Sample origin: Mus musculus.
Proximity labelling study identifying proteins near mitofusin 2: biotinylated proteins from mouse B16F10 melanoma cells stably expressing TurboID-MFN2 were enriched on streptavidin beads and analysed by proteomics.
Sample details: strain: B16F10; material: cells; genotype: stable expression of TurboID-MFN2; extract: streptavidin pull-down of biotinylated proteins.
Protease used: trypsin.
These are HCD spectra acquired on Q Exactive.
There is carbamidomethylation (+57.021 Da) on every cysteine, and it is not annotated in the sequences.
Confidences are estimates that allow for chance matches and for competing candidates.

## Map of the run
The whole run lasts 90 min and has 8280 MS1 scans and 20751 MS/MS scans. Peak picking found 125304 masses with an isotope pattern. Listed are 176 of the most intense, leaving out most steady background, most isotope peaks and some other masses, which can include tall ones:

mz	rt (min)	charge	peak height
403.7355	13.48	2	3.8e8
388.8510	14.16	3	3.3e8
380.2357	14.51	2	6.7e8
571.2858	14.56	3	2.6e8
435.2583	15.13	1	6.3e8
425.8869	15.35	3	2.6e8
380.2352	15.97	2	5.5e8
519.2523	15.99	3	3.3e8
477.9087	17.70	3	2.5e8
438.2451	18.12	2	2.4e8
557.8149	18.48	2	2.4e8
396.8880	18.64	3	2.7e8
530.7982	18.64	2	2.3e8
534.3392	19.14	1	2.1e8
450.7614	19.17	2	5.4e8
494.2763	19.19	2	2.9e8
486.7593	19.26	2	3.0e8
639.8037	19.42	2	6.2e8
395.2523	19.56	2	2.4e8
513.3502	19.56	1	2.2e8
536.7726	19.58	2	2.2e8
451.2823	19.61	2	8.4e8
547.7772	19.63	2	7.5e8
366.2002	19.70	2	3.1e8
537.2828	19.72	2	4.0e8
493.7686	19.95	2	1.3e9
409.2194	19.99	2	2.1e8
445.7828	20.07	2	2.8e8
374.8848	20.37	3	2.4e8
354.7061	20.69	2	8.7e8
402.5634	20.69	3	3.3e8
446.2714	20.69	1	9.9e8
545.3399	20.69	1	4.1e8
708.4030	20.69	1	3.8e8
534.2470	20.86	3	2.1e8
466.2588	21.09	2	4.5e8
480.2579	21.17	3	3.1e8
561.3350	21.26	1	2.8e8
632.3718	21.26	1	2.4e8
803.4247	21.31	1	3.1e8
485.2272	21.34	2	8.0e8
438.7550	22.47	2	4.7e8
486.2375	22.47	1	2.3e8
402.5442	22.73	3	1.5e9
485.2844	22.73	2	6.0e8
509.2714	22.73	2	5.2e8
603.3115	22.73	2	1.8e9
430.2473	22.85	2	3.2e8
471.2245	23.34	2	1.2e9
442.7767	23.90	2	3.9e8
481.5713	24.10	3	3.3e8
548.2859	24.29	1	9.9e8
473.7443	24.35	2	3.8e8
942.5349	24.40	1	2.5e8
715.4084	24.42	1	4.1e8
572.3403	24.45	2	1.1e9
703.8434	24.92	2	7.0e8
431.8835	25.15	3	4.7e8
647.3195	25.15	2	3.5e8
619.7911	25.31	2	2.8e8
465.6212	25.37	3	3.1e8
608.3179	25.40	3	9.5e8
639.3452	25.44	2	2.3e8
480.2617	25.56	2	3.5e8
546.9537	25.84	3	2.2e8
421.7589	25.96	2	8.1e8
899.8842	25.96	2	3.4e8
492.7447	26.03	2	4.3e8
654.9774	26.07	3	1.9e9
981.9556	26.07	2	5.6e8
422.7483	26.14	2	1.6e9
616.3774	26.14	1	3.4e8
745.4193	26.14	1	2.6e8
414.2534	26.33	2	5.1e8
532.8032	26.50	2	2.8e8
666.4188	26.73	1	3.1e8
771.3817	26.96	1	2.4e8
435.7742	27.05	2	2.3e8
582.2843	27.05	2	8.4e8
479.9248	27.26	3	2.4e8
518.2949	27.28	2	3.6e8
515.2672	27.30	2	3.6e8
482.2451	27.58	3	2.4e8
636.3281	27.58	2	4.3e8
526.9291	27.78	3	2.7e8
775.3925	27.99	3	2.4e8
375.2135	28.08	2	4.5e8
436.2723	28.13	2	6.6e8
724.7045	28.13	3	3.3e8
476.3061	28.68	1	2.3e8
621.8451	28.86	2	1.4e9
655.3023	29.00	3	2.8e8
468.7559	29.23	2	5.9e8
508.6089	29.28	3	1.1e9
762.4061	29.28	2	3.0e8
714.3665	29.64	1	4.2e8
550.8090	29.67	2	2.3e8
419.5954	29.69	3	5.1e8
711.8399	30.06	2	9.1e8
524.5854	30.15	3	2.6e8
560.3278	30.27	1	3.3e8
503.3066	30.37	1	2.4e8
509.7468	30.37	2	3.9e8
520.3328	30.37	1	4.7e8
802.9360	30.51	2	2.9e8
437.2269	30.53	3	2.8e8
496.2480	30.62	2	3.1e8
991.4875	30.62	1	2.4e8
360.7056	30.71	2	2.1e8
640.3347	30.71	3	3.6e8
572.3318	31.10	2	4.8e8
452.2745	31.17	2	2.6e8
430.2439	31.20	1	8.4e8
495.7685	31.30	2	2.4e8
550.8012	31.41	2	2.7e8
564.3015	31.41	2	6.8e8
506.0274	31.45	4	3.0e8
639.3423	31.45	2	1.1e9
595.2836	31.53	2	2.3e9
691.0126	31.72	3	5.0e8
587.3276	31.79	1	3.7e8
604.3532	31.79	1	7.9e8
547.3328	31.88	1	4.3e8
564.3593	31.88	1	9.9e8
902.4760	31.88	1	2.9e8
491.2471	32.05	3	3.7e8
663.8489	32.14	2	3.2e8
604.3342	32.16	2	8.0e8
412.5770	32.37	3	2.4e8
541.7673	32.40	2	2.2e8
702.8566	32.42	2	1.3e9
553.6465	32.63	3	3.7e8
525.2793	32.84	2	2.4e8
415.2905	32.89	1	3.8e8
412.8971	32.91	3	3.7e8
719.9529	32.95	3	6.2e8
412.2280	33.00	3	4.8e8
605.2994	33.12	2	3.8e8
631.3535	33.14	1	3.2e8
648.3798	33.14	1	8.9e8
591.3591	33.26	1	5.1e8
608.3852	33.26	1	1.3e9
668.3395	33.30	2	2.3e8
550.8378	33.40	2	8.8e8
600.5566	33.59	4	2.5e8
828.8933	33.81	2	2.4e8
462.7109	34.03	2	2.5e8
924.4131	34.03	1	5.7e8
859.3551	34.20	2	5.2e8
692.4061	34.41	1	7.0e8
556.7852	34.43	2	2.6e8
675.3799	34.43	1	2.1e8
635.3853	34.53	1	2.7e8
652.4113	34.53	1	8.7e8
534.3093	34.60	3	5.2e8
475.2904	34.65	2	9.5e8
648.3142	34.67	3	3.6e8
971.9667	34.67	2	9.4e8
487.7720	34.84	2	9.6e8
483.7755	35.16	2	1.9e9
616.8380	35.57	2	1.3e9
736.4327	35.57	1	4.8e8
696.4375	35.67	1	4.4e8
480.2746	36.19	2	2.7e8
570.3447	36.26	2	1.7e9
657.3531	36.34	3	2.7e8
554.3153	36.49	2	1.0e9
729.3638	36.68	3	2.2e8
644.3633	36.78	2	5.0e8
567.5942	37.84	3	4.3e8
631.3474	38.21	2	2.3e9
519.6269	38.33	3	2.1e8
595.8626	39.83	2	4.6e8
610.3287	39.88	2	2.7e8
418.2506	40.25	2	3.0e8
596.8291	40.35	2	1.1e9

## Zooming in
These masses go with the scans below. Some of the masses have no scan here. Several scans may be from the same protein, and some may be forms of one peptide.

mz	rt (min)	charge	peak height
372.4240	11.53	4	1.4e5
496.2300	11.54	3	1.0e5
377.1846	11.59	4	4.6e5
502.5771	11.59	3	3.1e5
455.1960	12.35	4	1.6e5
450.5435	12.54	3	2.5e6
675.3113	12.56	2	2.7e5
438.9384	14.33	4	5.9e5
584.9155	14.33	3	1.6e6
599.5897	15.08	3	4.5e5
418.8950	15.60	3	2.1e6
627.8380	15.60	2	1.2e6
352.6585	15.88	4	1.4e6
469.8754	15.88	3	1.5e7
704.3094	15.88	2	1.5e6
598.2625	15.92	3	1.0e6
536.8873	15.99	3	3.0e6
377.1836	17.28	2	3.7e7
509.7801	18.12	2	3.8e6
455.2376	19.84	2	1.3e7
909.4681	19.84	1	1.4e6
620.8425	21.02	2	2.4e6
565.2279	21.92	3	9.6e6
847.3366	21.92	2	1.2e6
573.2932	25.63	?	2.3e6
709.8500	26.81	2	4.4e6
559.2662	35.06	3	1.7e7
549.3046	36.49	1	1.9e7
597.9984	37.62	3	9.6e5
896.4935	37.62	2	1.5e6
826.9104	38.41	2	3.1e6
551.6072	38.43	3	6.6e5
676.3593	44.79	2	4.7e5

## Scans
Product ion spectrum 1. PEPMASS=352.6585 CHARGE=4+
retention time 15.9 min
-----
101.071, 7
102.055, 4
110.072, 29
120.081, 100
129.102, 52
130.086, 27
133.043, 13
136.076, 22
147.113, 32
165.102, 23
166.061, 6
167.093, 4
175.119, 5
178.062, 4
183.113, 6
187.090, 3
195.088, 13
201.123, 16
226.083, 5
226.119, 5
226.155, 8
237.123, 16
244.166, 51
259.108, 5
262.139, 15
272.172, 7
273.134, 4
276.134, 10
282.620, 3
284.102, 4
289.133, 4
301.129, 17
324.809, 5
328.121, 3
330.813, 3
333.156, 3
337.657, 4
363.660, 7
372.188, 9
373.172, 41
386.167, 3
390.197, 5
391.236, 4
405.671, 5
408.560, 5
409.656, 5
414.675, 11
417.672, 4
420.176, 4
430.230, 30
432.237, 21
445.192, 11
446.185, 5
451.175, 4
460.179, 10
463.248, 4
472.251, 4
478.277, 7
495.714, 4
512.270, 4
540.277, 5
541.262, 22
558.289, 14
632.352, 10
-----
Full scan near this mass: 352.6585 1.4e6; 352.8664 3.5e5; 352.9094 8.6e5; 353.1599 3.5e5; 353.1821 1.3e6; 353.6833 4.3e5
Peak assignments: 147.11 [y1]; 262.14 [y2]; 390.20 [y3]; 460.18 [b7(2+)]; 129.10 [y1-H2O]; 130.09 [y1-NH3]; 372.19 [y3-H2O]; 373.17 [y3-NH3]; 187.09 [y3-NH3(2+)]; 451.18 [b7-H2O(2+)]; 237.12 [a2]; 101.07 [Q immonium]; 110.07 [H immonium]; 133.04 [C(cam) immonium]; 136.08 [Y immonium]
Suggested sequence: TYHYHCGVQDK (90%)
From: PHD finger protein 6 (Phf6, Q9D4J7)

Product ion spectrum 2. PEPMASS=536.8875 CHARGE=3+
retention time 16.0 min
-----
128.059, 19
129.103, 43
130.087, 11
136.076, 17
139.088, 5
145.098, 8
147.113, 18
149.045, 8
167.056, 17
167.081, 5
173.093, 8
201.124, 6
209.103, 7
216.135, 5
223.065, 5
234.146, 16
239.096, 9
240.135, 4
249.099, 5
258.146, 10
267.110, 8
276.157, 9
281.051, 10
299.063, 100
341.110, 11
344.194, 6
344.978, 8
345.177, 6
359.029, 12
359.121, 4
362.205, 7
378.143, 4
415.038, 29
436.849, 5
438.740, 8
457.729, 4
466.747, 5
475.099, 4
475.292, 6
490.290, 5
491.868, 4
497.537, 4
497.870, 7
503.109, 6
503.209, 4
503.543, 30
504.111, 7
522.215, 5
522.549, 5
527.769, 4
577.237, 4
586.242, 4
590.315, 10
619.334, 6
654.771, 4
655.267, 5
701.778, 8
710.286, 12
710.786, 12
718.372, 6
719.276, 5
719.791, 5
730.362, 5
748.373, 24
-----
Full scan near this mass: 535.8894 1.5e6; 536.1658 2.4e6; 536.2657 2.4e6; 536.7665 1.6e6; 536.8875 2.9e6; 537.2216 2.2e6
Peak assignments: -
Suggested sequence: no reliable match

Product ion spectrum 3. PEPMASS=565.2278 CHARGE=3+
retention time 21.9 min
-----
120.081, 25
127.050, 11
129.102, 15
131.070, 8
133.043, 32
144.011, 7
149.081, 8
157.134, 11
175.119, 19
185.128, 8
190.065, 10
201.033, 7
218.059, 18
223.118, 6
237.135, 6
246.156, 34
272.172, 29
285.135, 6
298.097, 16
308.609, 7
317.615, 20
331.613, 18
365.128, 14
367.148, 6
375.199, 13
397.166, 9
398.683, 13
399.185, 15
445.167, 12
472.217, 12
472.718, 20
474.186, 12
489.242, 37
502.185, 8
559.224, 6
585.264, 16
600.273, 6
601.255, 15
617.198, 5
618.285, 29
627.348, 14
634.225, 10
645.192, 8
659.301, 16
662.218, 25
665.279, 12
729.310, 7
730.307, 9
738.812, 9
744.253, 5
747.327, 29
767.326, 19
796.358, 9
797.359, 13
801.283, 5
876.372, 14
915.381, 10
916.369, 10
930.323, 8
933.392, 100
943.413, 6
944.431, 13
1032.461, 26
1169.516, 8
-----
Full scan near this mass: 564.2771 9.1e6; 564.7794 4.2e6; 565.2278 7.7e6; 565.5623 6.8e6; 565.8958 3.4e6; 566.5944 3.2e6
Peak assignments: 175.12 [y1]; 246.16 [y2]; 375.20 [y3]; 489.24 [y4]; 618.29 [y5]; 747.33 [y6]; 876.37 [y7]; 933.39 [y8]; 1032.46 [y9]; 1169.52 [y10]; 585.26 [y10(2+)]; 665.28 [y11(2+)]; 738.81 [y12(2+)]; 767.33 [y13(2+)]; 218.06 [b2]; 365.13 [b3]; 662.22 [b5]; 331.61 [b5(2+)]; 472.22 [y4-NH3]; 600.27 [y5-H2O]; 601.26 [y5-NH3]; 729.31 [y6-H2O]; 730.31 [y6-NH3]; 915.38 [y8-H2O]; 916.37 [y8-NH3]; 133.04 [a1]; 190.07 [a2]; 634.23 [a5]; 559.22 [prec-H2O(3+)]; 237.14 [int HV]; 298.10 [int CH]; 397.17 [int CHV]; 445.17 [int FCH]; 502.19 [int GFCH]; 120.08 [F immonium]
Suggested sequence: CGFCHVGEEENEAR (99%)
From: PHD finger protein 6 (Phf6, Q9D4J7)

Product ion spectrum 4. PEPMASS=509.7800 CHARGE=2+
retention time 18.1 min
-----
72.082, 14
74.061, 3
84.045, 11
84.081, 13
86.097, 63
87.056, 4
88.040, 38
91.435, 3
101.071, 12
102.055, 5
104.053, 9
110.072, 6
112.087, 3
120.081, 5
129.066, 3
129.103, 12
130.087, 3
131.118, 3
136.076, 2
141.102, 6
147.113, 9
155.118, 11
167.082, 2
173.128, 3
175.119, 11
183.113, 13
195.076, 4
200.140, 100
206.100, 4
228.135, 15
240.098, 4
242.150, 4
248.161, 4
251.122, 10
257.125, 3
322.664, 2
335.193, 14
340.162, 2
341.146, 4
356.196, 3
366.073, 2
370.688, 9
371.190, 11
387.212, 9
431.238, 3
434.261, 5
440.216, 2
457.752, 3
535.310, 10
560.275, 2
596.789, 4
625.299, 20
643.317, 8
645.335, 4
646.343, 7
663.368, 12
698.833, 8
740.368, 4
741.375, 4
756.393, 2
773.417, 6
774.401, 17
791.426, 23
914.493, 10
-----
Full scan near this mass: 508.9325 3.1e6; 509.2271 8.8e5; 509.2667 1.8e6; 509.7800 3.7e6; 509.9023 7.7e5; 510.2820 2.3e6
Peak assignments: 147.11 [y1]; 248.16 [y2]; 335.19 [y3]; 434.26 [y4]; 535.31 [y5]; 663.37 [y6]; 791.43 [y7]; 228.14 [b2]; 356.20 [b3]; 129.10 [y1-H2O]; 130.09 [y1-NH3]; 646.34 [y6-NH3]; 773.42 [y7-H2O]; 774.40 [y7-NH3]; 387.21 [y7-H2O(2+)]; 87.06 [a1]; 200.14 [a2]; 242.15 [int IQ]; 257.13 [int QQ]; 72.08 [V immonium]; 74.06 [T immonium]; 84.05 [Q-NH3 immonium]; 84.08 [K-NH3 immonium]; 86.10 [L/I immonium]; 101.07 [Q immonium]
Suggested sequence: NIQQTVSTK (99%)
From: Mediator of RNA polymerase II transcription subunit 6 (Med6, Q921D4)

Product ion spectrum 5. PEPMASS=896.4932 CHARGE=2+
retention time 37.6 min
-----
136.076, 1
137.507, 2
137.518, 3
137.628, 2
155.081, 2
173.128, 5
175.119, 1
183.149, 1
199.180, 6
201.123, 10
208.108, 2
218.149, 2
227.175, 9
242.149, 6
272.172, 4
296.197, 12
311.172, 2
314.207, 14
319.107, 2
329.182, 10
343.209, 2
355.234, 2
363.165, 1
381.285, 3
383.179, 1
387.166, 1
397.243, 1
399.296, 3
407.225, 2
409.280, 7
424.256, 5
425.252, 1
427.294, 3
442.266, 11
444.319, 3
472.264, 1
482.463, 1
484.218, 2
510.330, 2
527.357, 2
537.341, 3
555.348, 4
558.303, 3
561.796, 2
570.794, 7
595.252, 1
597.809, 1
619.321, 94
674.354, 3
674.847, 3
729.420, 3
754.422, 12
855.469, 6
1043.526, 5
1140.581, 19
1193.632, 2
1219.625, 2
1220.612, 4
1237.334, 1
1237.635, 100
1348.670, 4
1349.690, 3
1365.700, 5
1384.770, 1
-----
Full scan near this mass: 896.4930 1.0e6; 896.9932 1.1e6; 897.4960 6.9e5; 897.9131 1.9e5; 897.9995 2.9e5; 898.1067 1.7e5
Peak assignments: 175.12 [y1]; 272.17 [y2]; 343.21 [y3]; 558.30 [y5]; 754.42 [y7]; 855.47 [y8]; 1043.53 [y10]; 1140.58 [y11]; 570.79 [y11(2+)]; 1237.64 [y12]; 619.32 [y12(2+)]; 1365.70 [y13]; 227.18 [b2]; 314.21 [b3]; 427.29 [b4]; 555.35 [b5]; 1219.63 [y12-H2O]; 1220.61 [y12-NH3]; 1348.67 [y13-NH3]; 296.20 [b3-H2O]; 409.28 [b4-H2O]; 537.34 [b5-H2O]; 199.18 [a2]; 399.30 [a4]; 527.36 [a5]; 155.08 [int PG]; 173.13 [int LS-CO]; 201.12 [int LS]; 242.15 [int LQ]; 311.17 [int SLQ-H2O]; 329.18 [int SLQ]; 442.27 [int LSLQ]
Suggested sequence: LLSLQPPGMTPVSQAPR (99%)
From: Coronin-7 (Coro7, Q9D2V7)

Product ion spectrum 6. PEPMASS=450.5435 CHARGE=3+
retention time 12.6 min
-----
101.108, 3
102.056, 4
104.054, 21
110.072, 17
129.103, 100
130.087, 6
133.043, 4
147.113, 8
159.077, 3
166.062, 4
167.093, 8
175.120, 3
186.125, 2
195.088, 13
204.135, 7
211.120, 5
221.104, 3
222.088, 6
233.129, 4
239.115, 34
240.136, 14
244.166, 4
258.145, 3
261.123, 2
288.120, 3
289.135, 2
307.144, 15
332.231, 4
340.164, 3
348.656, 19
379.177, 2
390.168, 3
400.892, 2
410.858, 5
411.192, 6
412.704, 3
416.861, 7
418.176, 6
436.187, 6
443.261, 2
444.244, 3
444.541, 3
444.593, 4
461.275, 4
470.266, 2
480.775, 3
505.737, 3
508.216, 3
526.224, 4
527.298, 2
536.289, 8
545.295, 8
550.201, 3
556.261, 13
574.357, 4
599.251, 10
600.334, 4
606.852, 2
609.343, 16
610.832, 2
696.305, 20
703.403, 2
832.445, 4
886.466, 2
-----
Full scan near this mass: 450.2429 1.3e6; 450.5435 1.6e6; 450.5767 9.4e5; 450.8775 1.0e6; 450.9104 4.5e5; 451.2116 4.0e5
Peak assignments: 147.11 [y1]; 307.14 [y2]; 436.19 [y3]; 599.25 [y4]; 696.31 [y5]; 348.66 [y5(2+)]; 412.70 [y6(2+)]; 505.74 [y8(2+)]; 556.26 [y9(2+)]; 416.86 [y10(3+)]; 239.12 [b2]; 340.16 [b3]; 526.22 [b5]; 129.10 [y1-H2O]; 130.09 [y1-NH3]; 289.14 [y2-H2O]; 418.18 [y3-H2O]; 221.10 [b2-H2O]; 379.18 [b4-H2O]; 508.22 [b5-H2O]; 211.12 [a2]; 444.54 [prec-H2O(3+)]; 288.12 [int TGE]; 390.17 [int PYE]; 550.20 [int PYEC]; 101.11 [K immonium]; 102.06 [E immonium]; 110.07 [H immonium]; 133.04 [C(cam) immonium]
Suggested sequence: THTGEKPYECK (99%)
From: OTTMUSG00000016588 protein (Zfp970, Q08BU3) (or a close relative)

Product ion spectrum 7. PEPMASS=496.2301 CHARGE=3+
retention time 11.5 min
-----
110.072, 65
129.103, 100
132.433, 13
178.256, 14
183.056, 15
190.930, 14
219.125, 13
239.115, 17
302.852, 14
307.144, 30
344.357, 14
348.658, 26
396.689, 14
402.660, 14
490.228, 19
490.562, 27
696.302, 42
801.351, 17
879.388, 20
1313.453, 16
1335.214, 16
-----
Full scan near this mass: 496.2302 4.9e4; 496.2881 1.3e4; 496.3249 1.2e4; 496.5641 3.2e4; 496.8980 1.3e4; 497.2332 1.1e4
Relative to scan 6, the neutral mass is about 137.06 Da heavier. Shared peaks include scan 6's y2, y5 and y5(2+).
Peak assignments: 307.14 [y2]; 696.30 [y5]; 348.66 [y5(2+)]; 239.12 [b2]; 129.10 [y1-H2O]; 490.23 [prec-H2O(3+)]; 490.56 [prec-NH3(3+)]; 110.07 [H immonium]
Suggested sequence: HTHTGEKPYECK (90%)
From: OTTMUSG00000016588 protein (Zfp970, Q08BU3)

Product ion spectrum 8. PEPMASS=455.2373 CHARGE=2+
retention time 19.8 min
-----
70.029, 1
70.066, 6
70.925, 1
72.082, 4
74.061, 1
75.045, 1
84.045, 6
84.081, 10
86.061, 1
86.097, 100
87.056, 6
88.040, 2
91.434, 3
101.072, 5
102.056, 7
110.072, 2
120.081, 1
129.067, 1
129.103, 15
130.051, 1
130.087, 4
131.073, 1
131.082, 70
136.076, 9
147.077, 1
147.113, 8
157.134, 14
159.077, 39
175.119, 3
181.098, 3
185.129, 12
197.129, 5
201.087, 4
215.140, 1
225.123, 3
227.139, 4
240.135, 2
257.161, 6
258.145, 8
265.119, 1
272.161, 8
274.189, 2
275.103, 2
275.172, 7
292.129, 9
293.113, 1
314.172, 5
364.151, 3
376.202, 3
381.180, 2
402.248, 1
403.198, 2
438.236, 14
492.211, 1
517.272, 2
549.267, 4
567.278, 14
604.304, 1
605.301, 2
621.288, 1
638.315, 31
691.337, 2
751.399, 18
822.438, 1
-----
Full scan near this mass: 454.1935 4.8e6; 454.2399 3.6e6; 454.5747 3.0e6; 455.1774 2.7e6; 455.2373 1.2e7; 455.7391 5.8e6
Peak assignments: 147.11 [y1]; 275.17 [y2]; 438.24 [y3]; 567.28 [y4]; 638.32 [y5]; 751.40 [y6]; 376.20 [y6(2+)]; 822.44 [y7]; 159.08 [b2]; 272.16 [b3]; 129.10 [y1-H2O]; 130.09 [y1-NH3]; 257.16 [y2-H2O]; 258.15 [y2-NH3]; 549.27 [y4-H2O]; 621.29 [y5-NH3]; 131.08 [a2]; 157.13 [int AL-CO]; 185.13 [int AL]; 201.09 [int AE]; 265.12 [int EY-CO]; 275.10 [int EY-H2O]; 292.13 [int YQ]; 293.11 [int EY]; 314.17 [int LAE]; 364.15 [int AEY]; 492.21 [int AEYQ]; 84.05 [E-H2O immonium]; 84.08 [K-NH3 immonium]; 86.10 [L/I immonium]; 101.07 [Q immonium]; 102.06 [E immonium]; 136.08 [Y immonium]
Suggested sequence: SALAEYQK (99%)
From: Active regulator of SIRT1 (Rps19bp1, Q8C6B9)

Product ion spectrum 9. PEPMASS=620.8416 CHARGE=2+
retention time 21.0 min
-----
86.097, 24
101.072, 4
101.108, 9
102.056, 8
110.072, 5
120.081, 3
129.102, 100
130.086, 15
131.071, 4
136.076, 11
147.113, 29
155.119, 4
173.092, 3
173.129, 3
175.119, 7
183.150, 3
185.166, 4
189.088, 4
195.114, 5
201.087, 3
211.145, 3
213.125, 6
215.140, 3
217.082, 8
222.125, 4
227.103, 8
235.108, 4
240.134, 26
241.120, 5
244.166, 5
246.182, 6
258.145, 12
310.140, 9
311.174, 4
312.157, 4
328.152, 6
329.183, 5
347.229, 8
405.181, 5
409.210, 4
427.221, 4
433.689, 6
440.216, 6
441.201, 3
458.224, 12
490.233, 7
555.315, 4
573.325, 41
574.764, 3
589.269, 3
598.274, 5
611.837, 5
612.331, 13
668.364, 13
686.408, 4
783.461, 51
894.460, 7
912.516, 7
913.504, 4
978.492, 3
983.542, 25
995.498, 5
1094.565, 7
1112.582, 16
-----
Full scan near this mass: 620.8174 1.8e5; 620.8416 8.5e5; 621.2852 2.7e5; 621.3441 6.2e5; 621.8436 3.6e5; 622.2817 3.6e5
Peak assignments: 147.11 [y1]; 246.18 [y2]; 347.23 [y3]; 573.33 [y5]; 686.41 [y6]; 783.46 [y7]; 912.52 [y8]; 983.54 [y9]; 1112.58 [y10]; 258.15 [b2]; 329.18 [b3]; 458.22 [b4]; 668.36 [b6]; 894.46 [b8]; 995.50 [b9]; 1094.57 [b10]; 129.10 [y1-H2O]; 130.09 [y1-NH3]; 555.32 [y5-H2O]; 240.13 [b2-H2O]; 241.12 [b2-NH3]; 311.17 [b3-H2O]; 312.16 [b3-NH3]; 440.22 [b4-H2O]; 441.20 [b4-NH3]; 101.11 [a1]; 611.84 [prec-H2O(2+)]; 612.33 [prec-NH3(2+)]; 173.09 [int EA-CO]; 183.15 [int PL-CO]; 201.09 [int EA]; 211.15 [int PL]; 227.10 [int EP]; 310.14 [int PET-H2O]; 328.15 [int PET]; 427.22 [int PETV]; 86.10 [L/I immonium]; 102.06 [E immonium]
Suggested sequence: KEAEPLPETVK (99%)
From: Mediator of RNA polymerase II transcription subunit 6 (Med6, Q921D4)

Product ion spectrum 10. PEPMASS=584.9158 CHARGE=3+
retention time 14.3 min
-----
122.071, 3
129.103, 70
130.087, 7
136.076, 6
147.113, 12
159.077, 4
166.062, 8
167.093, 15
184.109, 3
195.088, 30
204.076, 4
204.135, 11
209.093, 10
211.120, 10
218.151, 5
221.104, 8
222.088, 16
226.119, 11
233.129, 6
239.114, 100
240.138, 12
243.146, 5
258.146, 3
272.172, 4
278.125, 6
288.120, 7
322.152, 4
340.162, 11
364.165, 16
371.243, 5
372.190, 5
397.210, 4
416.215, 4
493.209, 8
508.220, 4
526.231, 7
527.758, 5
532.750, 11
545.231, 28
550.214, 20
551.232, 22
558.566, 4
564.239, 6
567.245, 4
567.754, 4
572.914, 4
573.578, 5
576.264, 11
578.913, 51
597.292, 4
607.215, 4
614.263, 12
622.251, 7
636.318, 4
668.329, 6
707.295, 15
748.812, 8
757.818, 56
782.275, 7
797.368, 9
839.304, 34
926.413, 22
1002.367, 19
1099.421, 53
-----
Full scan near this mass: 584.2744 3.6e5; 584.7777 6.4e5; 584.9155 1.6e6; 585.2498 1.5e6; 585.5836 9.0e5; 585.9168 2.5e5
Peak assignments: 147.11 [y1]; 204.14 [y2]; 364.17 [y3]; 493.21 [y4]; 622.25 [y5]; 782.28 [y6]; 839.30 [y7]; 1002.37 [y8]; 1099.42 [y9]; 550.21 [y9(2+)]; 614.26 [y10(2+)]; 707.30 [y12(2+)]; 757.82 [y13(2+)]; 551.23 [y14(3+)]; 239.11 [b2]; 340.16 [b3]; 526.23 [b5]; 129.10 [y1-H2O]; 130.09 [y1-NH3]; 748.81 [y13-H2O(2+)]; 221.10 [b2-H2O]; 322.15 [b3-H2O]; 508.22 [b5-H2O]; 211.12 [a2]; 578.91 [prec-H2O(3+)]; 159.08 [int TG]; 258.15 [int EK]; 288.12 [int TGE]; 416.22 [int TGEK]; 607.22 [int PYGCE]; 136.08 [Y immonium]
Suggested sequence: THTGEKPYGCEECGK (90%)

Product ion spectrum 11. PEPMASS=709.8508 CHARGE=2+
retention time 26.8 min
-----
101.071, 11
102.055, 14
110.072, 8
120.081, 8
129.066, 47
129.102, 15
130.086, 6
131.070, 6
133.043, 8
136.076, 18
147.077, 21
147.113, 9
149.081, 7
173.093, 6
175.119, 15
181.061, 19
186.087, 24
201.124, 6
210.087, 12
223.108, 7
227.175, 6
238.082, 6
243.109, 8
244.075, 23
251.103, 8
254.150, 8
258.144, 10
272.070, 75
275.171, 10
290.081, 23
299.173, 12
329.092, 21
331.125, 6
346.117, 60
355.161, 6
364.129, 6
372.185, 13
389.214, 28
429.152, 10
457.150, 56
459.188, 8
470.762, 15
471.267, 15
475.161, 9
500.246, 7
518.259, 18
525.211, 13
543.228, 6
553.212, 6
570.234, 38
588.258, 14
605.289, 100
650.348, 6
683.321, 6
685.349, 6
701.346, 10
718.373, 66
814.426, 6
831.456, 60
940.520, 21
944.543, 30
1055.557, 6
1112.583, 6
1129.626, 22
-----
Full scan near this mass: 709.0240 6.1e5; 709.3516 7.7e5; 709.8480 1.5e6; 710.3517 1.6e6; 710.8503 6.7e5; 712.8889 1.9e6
Peak assignments: 147.11 [y1]; 275.17 [y2]; 389.21 [y3]; 518.26 [y4]; 605.29 [y5]; 718.37 [y6]; 831.46 [y7]; 944.54 [y8]; 1129.63 [y10]; 290.08 [b2]; 475.16 [b4]; 129.10 [y1-H2O]; 130.09 [y1-NH3]; 258.14 [y2-NH3]; 372.19 [y3-NH3]; 500.25 [y4-H2O]; 588.26 [y5-NH3]; 272.07 [b2-H2O]; 329.09 [b3-H2O]; 457.15 [b4-H2O]; 570.23 [b5-H2O]; 683.32 [b6-H2O]; 102.06 [a1]; 186.09 [int GQ]; 201.12 [int IS]; 227.18 [int LL]; 243.11 [int NQ]; 299.17 [int GQL]; 331.13 [int SEN]; 346.12 [int CGQ]; 101.07 [Q immonium]; 133.04 [C(cam) immonium]
Suggested sequence: ECGQLLISENQK (99%)
From: PHD finger protein 6 (Phf6, Q9D4J7)

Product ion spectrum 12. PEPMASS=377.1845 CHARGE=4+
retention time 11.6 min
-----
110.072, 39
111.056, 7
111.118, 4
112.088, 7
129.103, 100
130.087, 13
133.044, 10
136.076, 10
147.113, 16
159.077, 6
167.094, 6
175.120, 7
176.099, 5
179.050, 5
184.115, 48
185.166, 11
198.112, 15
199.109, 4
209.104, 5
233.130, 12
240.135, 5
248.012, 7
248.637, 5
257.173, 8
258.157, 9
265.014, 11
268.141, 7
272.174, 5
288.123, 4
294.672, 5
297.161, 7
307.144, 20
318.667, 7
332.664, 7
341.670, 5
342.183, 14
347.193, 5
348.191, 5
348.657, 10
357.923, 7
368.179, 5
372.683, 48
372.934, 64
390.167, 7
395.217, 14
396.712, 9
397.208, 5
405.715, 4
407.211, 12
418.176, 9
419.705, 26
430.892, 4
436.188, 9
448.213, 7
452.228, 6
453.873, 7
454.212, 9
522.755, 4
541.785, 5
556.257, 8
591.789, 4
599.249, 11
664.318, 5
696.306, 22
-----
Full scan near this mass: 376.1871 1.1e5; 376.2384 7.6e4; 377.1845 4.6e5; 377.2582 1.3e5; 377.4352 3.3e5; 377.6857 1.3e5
Compared with scan 6, the neutral mass is about 156.10 Da heavier. Shared peaks include scan 6's y1, y2, y3, y4, y5, y5(2+) and y9(2+). Shifted by that mass: that scan's b2 to 395.22 (b3 here).
Peak assignments: 147.11 [y1]; 307.14 [y2]; 436.19 [y3]; 599.25 [y4]; 696.31 [y5]; 348.66 [y5(2+)]; 556.26 [y9(2+)]; 258.16 [b2]; 395.22 [b3]; 198.11 [b3(2+)]; 248.64 [b4(2+)]; 341.67 [b6(2+)]; 405.72 [b7(2+)]; 453.87 [b11(3+)]; 129.10 [y1-H2O]; 130.09 [y1-NH3]; 418.18 [y3-H2O]; 268.14 [b5-H2O(2+)]; 664.32 [b6-H2O]; 332.66 [b6-H2O(2+)]; 396.71 [b7-H2O(2+)]; 591.79 [b10-NH3(2+)]; 372.68 [prec-H2O(4+)]; 372.93 [prec-NH3(4+)]; 159.08 [int TG]; 390.17 [int PYE]; 110.07 [H immonium]; 112.09 [R-NH3 immonium]; 133.04 [C(cam) immonium]; 136.08 [Y immonium]; 454.21 [b11(3+) M+1]
Suggested sequence: RTHTGEKPYECK (99%)
From: OTTMUSG00000016588 protein (Zfp970, Q08BU3) (or a close relative)

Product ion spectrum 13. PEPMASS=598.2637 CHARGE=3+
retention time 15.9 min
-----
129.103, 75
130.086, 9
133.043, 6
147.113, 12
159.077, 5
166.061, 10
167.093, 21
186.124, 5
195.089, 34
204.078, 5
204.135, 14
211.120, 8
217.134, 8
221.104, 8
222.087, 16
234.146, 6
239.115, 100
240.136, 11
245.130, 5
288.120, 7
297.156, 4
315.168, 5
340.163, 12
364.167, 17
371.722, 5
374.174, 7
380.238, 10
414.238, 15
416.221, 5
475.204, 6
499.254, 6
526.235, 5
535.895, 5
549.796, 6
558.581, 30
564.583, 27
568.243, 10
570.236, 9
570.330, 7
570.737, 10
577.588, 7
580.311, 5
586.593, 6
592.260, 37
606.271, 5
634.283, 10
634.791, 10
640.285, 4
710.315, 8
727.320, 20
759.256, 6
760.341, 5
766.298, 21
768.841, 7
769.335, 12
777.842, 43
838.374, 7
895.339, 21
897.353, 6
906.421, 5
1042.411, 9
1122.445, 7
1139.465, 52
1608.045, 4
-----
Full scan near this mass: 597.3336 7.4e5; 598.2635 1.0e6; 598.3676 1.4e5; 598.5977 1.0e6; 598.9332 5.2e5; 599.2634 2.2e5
Peak assignments: 147.11 [y1]; 204.14 [y2]; 364.17 [y3]; 606.27 [y5]; 766.30 [y6]; 895.34 [y7]; 1042.41 [y8]; 1139.47 [y9]; 570.24 [y9(2+)]; 634.28 [y10(2+)]; 727.32 [y12(2+)]; 777.84 [y13(2+)]; 564.58 [y14(3+)]; 239.12 [b2]; 340.16 [b3]; 129.10 [y1-H2O]; 130.09 [y1-NH3]; 186.12 [y2-H2O]; 475.20 [y4-NH3]; 1122.45 [y9-NH3]; 768.84 [y13-H2O(2+)]; 769.34 [y13-NH3(2+)]; 221.10 [b2-H2O]; 211.12 [a2]; 592.26 [prec-H2O(3+)]; 159.08 [int TG]; 217.13 [int PF-CO]; 245.13 [int PF]; 288.12 [int TGE]; 297.16 [int GEK-H2O]; 315.17 [int GEK]; 374.17 [int PFE]; 133.04 [C(cam) immonium]; 570.74 [y9(2+) M+1]
Suggested sequence: THTGEKPFECNQCGK (99%)
From: OTTMUSG00000016588 protein (Zfp970, Q08BU3)

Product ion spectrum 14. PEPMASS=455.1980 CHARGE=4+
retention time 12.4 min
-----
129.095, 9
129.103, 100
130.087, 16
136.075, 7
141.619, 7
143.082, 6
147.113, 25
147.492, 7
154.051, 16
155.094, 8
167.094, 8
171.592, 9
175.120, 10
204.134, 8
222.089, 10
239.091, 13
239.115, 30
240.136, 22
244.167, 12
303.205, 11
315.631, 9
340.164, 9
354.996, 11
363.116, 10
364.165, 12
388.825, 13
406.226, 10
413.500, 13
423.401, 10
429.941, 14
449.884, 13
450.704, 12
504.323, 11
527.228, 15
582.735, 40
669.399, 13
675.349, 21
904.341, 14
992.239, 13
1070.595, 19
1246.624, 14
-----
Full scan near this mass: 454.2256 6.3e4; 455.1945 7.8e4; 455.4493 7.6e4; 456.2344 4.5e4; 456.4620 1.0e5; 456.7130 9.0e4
Peak assignments: 147.11 [y1]; 204.13 [y2]; 364.17 [y3]; 904.34 [y7]; 582.74 [y9(2+)]; 388.83 [y9(3+)]; 527.23 [y13(3+)]; 239.12 [b2]; 340.16 [b3]; 129.10 [y1-H2O]; 130.09 [y1-NH3]; 450.70 [prec-H2O(4+)]; 136.08 [Y immonium]
Suggested sequence: THTGEKPYECNHCGK (99%)
From: OTTMUSG00000016588 protein (Zfp970, Q08BU3)

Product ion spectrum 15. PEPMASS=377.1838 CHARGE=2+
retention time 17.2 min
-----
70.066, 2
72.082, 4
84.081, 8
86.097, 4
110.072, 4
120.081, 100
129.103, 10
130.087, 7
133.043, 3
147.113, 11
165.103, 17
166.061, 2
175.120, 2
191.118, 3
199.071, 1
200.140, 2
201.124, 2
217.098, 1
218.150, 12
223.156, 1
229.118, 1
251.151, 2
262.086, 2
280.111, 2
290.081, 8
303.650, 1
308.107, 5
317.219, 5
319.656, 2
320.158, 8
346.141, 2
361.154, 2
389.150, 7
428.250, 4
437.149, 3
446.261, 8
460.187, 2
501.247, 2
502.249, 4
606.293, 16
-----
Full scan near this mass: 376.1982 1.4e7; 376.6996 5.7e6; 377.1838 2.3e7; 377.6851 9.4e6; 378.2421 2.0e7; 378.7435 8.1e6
Peak assignments: -
Suggested sequence: none found

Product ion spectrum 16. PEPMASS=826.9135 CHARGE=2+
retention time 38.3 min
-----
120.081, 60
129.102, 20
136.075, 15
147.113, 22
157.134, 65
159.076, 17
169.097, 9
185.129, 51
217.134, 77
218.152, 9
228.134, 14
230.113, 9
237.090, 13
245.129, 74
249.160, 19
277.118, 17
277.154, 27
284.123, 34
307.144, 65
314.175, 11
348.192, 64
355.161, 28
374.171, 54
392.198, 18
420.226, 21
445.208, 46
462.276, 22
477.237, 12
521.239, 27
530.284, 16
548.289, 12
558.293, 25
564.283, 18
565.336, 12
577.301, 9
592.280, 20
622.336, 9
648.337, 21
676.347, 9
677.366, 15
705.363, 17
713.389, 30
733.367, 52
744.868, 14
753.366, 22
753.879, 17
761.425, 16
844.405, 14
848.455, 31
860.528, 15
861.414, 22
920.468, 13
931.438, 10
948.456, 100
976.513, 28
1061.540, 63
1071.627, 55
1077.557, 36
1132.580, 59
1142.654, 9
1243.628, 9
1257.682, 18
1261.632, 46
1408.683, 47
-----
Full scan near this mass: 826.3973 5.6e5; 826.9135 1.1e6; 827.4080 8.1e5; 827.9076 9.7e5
Peak assignments: 147.11 [y1]; 307.14 [y2]; 420.23 [y3]; 548.29 [y4]; 676.35 [y5]; 733.37 [y6]; 861.41 [y7]; 948.46 [y8]; 1061.54 [y9]; 1132.58 [y10]; 1261.63 [y11]; 1408.68 [y12]; 753.37 [y13(2+)]; 245.13 [b2]; 392.20 [b3]; 521.24 [b4]; 592.28 [b5]; 705.36 [b6]; 920.47 [b8]; 129.10 [y1-H2O]; 844.41 [y7-NH3]; 931.44 [y8-NH3]; 1243.63 [y11-H2O]; 744.87 [y13-NH3(2+)]; 217.13 [a2]; 564.28 [a5]; 677.37 [a6]; 157.13 [int AL-CO]; 185.13 [int AL]; 277.12 [int FE]; 374.17 [int PFE]; 445.21 [int PFEA]; 558.29 [int PFEAL]; 120.08 [F immonium]
Suggested sequence: FPFEALSQGQQLCK (90%)
From: Protein FAM76A (Fam76a, Q922G2)
Further peaks fit a co-eluting peptide: LNPADAPNPVVFVATK (2+, m/z 826.95): 228.13 [b2]; 565.34 [y5]; 860.53 [y8]; 1071.63 [y10]; 1142.65 [y11]; 1257.68 [y12]

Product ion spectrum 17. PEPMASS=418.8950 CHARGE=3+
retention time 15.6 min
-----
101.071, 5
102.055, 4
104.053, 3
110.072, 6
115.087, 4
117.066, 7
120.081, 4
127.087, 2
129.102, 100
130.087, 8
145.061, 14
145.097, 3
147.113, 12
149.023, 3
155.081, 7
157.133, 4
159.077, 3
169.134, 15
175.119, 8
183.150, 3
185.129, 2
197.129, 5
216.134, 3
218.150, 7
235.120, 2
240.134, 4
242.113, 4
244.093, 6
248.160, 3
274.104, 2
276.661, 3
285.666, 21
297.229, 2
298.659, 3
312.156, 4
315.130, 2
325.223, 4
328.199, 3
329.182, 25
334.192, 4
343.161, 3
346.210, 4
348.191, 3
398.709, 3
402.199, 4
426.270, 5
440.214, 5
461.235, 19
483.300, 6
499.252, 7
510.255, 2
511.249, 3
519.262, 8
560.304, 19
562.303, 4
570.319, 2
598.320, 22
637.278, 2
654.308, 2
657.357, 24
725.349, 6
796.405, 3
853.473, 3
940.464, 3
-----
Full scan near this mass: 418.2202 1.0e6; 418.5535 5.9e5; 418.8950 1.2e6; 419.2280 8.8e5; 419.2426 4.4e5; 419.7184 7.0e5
Peak assignments: 147.11 [y1]; 218.15 [y2]; 346.21 [y3]; 461.24 [y4]; 560.30 [y5]; 657.36 [y6]; 329.18 [y6(2+)]; 853.47 [y8]; 145.06 [b2]; 274.10 [b3]; 402.20 [b4]; 499.25 [b5]; 598.32 [b6]; 348.19 [b7(2+)]; 519.26 [b10(2+)]; 129.10 [y1-H2O]; 130.09 [y1-NH3]; 328.20 [y3-H2O]; 117.07 [a2]; 312.16 [int PVD]; 315.13 [int DQA]; 325.22 [int KPV]; 343.16 [int VDQ]; 440.21 [int PVDQ]; 511.25 [int PVDQA]; 101.07 [Q immonium]; 102.06 [E immonium]
Suggested sequence: SGEKPVPVDQAK (99%)
From: Mediator of RNA polymerase II transcription subunit 6 (Med6, Q921D4)

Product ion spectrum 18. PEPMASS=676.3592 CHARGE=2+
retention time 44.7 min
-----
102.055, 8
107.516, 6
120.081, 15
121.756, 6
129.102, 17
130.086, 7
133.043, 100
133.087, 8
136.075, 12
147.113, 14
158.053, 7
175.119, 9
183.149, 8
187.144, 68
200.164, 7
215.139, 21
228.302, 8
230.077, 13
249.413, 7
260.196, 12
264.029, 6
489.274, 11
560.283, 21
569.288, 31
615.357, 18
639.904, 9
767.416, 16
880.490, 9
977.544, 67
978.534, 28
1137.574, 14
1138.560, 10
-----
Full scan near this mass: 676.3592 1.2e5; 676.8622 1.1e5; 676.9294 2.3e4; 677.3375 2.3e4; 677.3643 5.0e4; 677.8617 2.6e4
Peak assignments: 147.11 [y1]; 260.20 [y2]; 767.42 [y6]; 880.49 [y7]; 977.54 [y8]; 489.27 [y8(2+)]; 1137.57 [y9]; 569.29 [y9(2+)]; 215.14 [b2]; 129.10 [y1-H2O]; 130.09 [y1-NH3]; 560.28 [y9-H2O(2+)]; 187.14 [a2]; 120.08 [F immonium]; 133.04 [C(cam) immonium]
Suggested sequence: TLCPLCFSILK (99%)
From: Activity-dependent neuroprotector homeobox protein (Adnp, Q9Z103)

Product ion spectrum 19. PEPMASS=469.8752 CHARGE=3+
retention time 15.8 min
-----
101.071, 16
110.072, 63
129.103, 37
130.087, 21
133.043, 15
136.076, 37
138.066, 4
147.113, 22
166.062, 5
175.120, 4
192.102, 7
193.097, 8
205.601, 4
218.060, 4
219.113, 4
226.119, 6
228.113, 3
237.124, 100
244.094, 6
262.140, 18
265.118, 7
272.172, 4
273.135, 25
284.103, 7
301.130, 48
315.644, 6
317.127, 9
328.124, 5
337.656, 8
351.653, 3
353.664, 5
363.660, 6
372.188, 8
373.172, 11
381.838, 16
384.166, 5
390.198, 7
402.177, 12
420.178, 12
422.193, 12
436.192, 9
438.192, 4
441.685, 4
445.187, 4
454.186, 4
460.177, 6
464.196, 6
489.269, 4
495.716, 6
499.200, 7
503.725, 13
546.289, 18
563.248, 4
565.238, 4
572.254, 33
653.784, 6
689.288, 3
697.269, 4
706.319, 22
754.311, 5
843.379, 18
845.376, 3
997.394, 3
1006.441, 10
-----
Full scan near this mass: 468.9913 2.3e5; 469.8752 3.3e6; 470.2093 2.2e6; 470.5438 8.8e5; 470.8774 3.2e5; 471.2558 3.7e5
Same neutral mass as scan 1, in a different charge state and at about the same time. Shared peaks include scan 1's b7(2+), y1, y2 and y3.
Peak assignments: 147.11 [y1]; 262.14 [y2]; 390.20 [y3]; 489.27 [y4]; 546.29 [y5]; 706.32 [y6]; 353.66 [y6(2+)]; 843.38 [y7]; 422.19 [y7(2+)]; 1006.44 [y8]; 503.73 [y8(2+)]; 572.25 [y9(2+)]; 381.84 [y9(3+)]; 653.78 [y10(2+)]; 436.19 [y10(3+)]; 265.12 [b2]; 402.18 [b3]; 565.24 [b4]; 351.65 [b5(2+)]; 460.18 [b7(2+)]; 129.10 [y1-H2O]; 130.09 [y1-NH3]; 372.19 [y3-H2O]; 373.17 [y3-NH3]; 689.29 [y6-NH3]; 563.25 [y9-H2O(2+)]; 384.17 [b3-H2O]; 237.12 [a2]; 464.20 [prec-NH3(3+)]; 218.06 [int CG]; 244.09 [int QD]; 273.14 [int YH-CO]; 301.13 [int YH]; 317.13 [int CGV]; 438.19 [int HYH]; 445.19 [int CGVQ]; 454.19 [int HCGV]; 101.07 [Q immonium]; 110.07 [H immonium]; 133.04 [C(cam) immonium]; 136.08 [Y immonium]
Suggested sequence: TYHYHCGVQDK (99%)
From: PHD finger protein 6 (Phf6, Q9D4J7)

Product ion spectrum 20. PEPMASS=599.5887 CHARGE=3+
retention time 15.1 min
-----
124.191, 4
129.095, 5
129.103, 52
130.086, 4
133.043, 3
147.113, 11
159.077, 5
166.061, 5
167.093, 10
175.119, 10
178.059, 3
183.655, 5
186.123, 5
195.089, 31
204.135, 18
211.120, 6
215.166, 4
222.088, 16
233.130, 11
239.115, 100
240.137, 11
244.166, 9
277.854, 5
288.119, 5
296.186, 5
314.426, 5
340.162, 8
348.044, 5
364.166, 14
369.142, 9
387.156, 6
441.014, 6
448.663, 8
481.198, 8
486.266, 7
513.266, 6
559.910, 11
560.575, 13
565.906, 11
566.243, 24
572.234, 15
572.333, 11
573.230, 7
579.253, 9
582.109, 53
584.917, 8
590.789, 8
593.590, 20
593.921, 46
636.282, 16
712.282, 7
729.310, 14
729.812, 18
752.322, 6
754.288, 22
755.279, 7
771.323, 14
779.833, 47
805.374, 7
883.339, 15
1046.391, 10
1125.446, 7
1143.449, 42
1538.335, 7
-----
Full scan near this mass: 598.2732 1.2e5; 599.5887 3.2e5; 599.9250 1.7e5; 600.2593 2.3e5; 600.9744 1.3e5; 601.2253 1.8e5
Peak assignments: 147.11 [y1]; 204.14 [y2]; 364.17 [y3]; 754.29 [y6]; 883.34 [y7]; 1046.39 [y8]; 1143.45 [y9]; 572.23 [y9(2+)]; 636.28 [y10(2+)]; 729.31 [y12(2+)]; 779.83 [y13(2+)]; 565.91 [y14(3+)]; 239.12 [b2]; 340.16 [b3]; 129.10 [y1-H2O]; 130.09 [y1-NH3]; 186.12 [y2-H2O]; 1125.45 [y9-H2O]; 771.32 [y13-NH3(2+)]; 211.12 [a2]; 593.59 [prec-H2O(3+)]; 593.92 [prec-NH3(3+)]; 159.08 [int TG]; 288.12 [int TGE]; 133.04 [C(cam) immonium]; 729.81 [y12(2+) M+1]
Suggested sequence: THTGEKPYECTECGK (99%)
From: a variant or close relative of OTTMUSG00000016588 protein (Zfp970, Q08BU3)

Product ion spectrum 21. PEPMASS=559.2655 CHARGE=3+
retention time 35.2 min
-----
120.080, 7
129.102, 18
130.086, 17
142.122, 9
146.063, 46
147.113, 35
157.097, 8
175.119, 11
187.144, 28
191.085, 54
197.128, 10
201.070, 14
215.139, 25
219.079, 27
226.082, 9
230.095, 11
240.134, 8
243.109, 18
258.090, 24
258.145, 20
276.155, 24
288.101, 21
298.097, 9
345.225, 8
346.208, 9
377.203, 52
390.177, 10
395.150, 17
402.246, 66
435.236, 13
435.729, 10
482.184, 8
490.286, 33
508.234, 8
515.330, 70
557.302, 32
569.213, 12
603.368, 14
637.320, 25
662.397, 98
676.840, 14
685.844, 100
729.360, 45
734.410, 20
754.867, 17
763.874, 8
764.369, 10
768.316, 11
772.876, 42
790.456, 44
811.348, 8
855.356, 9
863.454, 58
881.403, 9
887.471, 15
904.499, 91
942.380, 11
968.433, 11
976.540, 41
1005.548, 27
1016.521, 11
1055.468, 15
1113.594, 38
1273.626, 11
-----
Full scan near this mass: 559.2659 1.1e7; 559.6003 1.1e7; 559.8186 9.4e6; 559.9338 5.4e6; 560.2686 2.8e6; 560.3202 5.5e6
Peak assignments: -
Suggested sequence: unidentified
A peptide near this m/z would explain some peaks: LTNQFLGGLR (2+, m/z 559.82): 175.12 [y1]; 215.14 [b2]; 345.23 [y3]; 402.25 [y4]; 515.33 [y5]; 662.40 [y6]; 790.46 [y7]; 904.50 [y8]; 1005.55 [y9]

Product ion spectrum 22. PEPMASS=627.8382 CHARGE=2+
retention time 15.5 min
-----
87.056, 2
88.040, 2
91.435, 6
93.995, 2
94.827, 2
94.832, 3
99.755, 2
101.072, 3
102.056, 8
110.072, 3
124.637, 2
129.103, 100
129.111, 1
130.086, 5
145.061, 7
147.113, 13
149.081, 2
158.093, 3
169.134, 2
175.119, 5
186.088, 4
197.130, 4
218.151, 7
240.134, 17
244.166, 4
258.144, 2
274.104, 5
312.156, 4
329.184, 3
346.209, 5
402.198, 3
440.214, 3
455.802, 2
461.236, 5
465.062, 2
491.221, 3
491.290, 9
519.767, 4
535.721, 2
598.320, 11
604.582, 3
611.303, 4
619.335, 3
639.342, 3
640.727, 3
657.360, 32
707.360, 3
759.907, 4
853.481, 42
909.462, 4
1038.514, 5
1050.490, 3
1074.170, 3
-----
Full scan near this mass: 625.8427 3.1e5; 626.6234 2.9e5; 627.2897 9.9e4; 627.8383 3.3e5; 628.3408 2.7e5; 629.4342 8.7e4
The same neutral mass as scan 17, at another charge and at about the same time. The peaks in common include scan 17's b6, y1, y2, y3, y4, y6, y6(2+) and y8.
Peak assignments: 147.11 [y1]; 218.15 [y2]; 346.21 [y3]; 461.24 [y4]; 657.36 [y6]; 329.18 [y6(2+)]; 853.48 [y8]; 491.29 [y9(2+)]; 145.06 [b2]; 274.10 [b3]; 402.20 [b4]; 598.32 [b6]; 909.46 [b9]; 129.10 [y1-H2O]; 130.09 [y1-NH3]; 639.34 [y6-H2O]; 169.13 [int PV-CO]; 197.13 [int PV]; 240.13 [int EK-H2O]; 258.14 [int EK]; 312.16 [int PVD]; 440.21 [int PVDQ]; 88.04 [D immonium]; 101.07 [Q immonium]; 102.06 [E immonium]
Suggested sequence: SGEKPVPVDQAK (99%)
From: Mediator of RNA polymerase II transcription subunit 6 (Med6, Q921D4)

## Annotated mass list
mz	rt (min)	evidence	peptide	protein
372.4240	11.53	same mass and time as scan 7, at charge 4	HTHTGEKPYECK	Zfp970
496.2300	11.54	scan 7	HTHTGEKPYECK	Zfp970
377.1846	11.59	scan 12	RTHTGEKPYECK	Zfp970 (or a close relative)
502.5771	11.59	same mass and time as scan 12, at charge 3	RTHTGEKPYECK	Zfp970 (or a close relative)
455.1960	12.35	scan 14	THTGEKPYECNHCGK	Zfp970
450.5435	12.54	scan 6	THTGEKPYECK	Zfp970 (or a close relative)
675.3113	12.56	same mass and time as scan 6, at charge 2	THTGEKPYECK	Zfp970 (or a close relative)
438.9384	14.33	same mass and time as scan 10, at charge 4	THTGEKPYGCEECGK	-
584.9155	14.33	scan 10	THTGEKPYGCEECGK	-
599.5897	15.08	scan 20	THTGEKPYECTECGK	a variant or close relative of Zfp970
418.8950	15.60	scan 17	SGEKPVPVDQAK	Med6
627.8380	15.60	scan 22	SGEKPVPVDQAK	Med6
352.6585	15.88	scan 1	TYHYHCGVQDK	Phf6
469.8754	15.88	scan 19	TYHYHCGVQDK	Phf6
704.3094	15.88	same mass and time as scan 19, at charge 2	TYHYHCGVQDK	Phf6
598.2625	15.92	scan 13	THTGEKPFECNQCGK	Zfp970
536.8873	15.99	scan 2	unassigned	-
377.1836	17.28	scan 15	unassigned	-
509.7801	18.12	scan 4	NIQQTVSTK	Med6
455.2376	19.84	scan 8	SALAEYQK	Rps19bp1
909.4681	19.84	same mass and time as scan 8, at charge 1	SALAEYQK	Rps19bp1
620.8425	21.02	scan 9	KEAEPLPETVK	Med6
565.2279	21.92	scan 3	CGFCHVGEEENEAR	Phf6
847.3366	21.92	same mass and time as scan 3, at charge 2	CGFCHVGEEENEAR	Phf6
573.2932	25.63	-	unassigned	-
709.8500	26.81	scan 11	ECGQLLISENQK	Phf6
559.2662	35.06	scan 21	unassigned	-
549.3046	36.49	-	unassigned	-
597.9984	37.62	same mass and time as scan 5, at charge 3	LLSLQPPGMTPVSQAPR	Coro7
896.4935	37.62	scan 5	LLSLQPPGMTPVSQAPR	Coro7
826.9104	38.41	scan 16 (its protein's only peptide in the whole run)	FPFEALSQGQQLCK	Fam76a (rests on one peptide)
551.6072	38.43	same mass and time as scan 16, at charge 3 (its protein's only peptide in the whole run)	FPFEALSQGQQLCK	Fam76a (rests on one peptide)
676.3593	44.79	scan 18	TLCPLCFSILK	Adnp

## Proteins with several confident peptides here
- Scans 1, 3, 11 and 19: 3 peptides of PHD finger protein 6 (Phf6, Q9D4J7). These scans cover residues 27-38, 212-225 and 300-310 of its 364 residues.
- Scans 4, 9, 17 and 22: 3 peptides of Mediator of RNA polymerase II transcription subunit 6 (Med6, Q921D4). These scans cover residues 197-219 and 228-236 of its 246 residues.
- Scans 6, 7, 12, 13, 14 and 20: 6 peptides of OTTMUSG00000016588 protein (Zfp970, Q08BU3) or of its close relatives.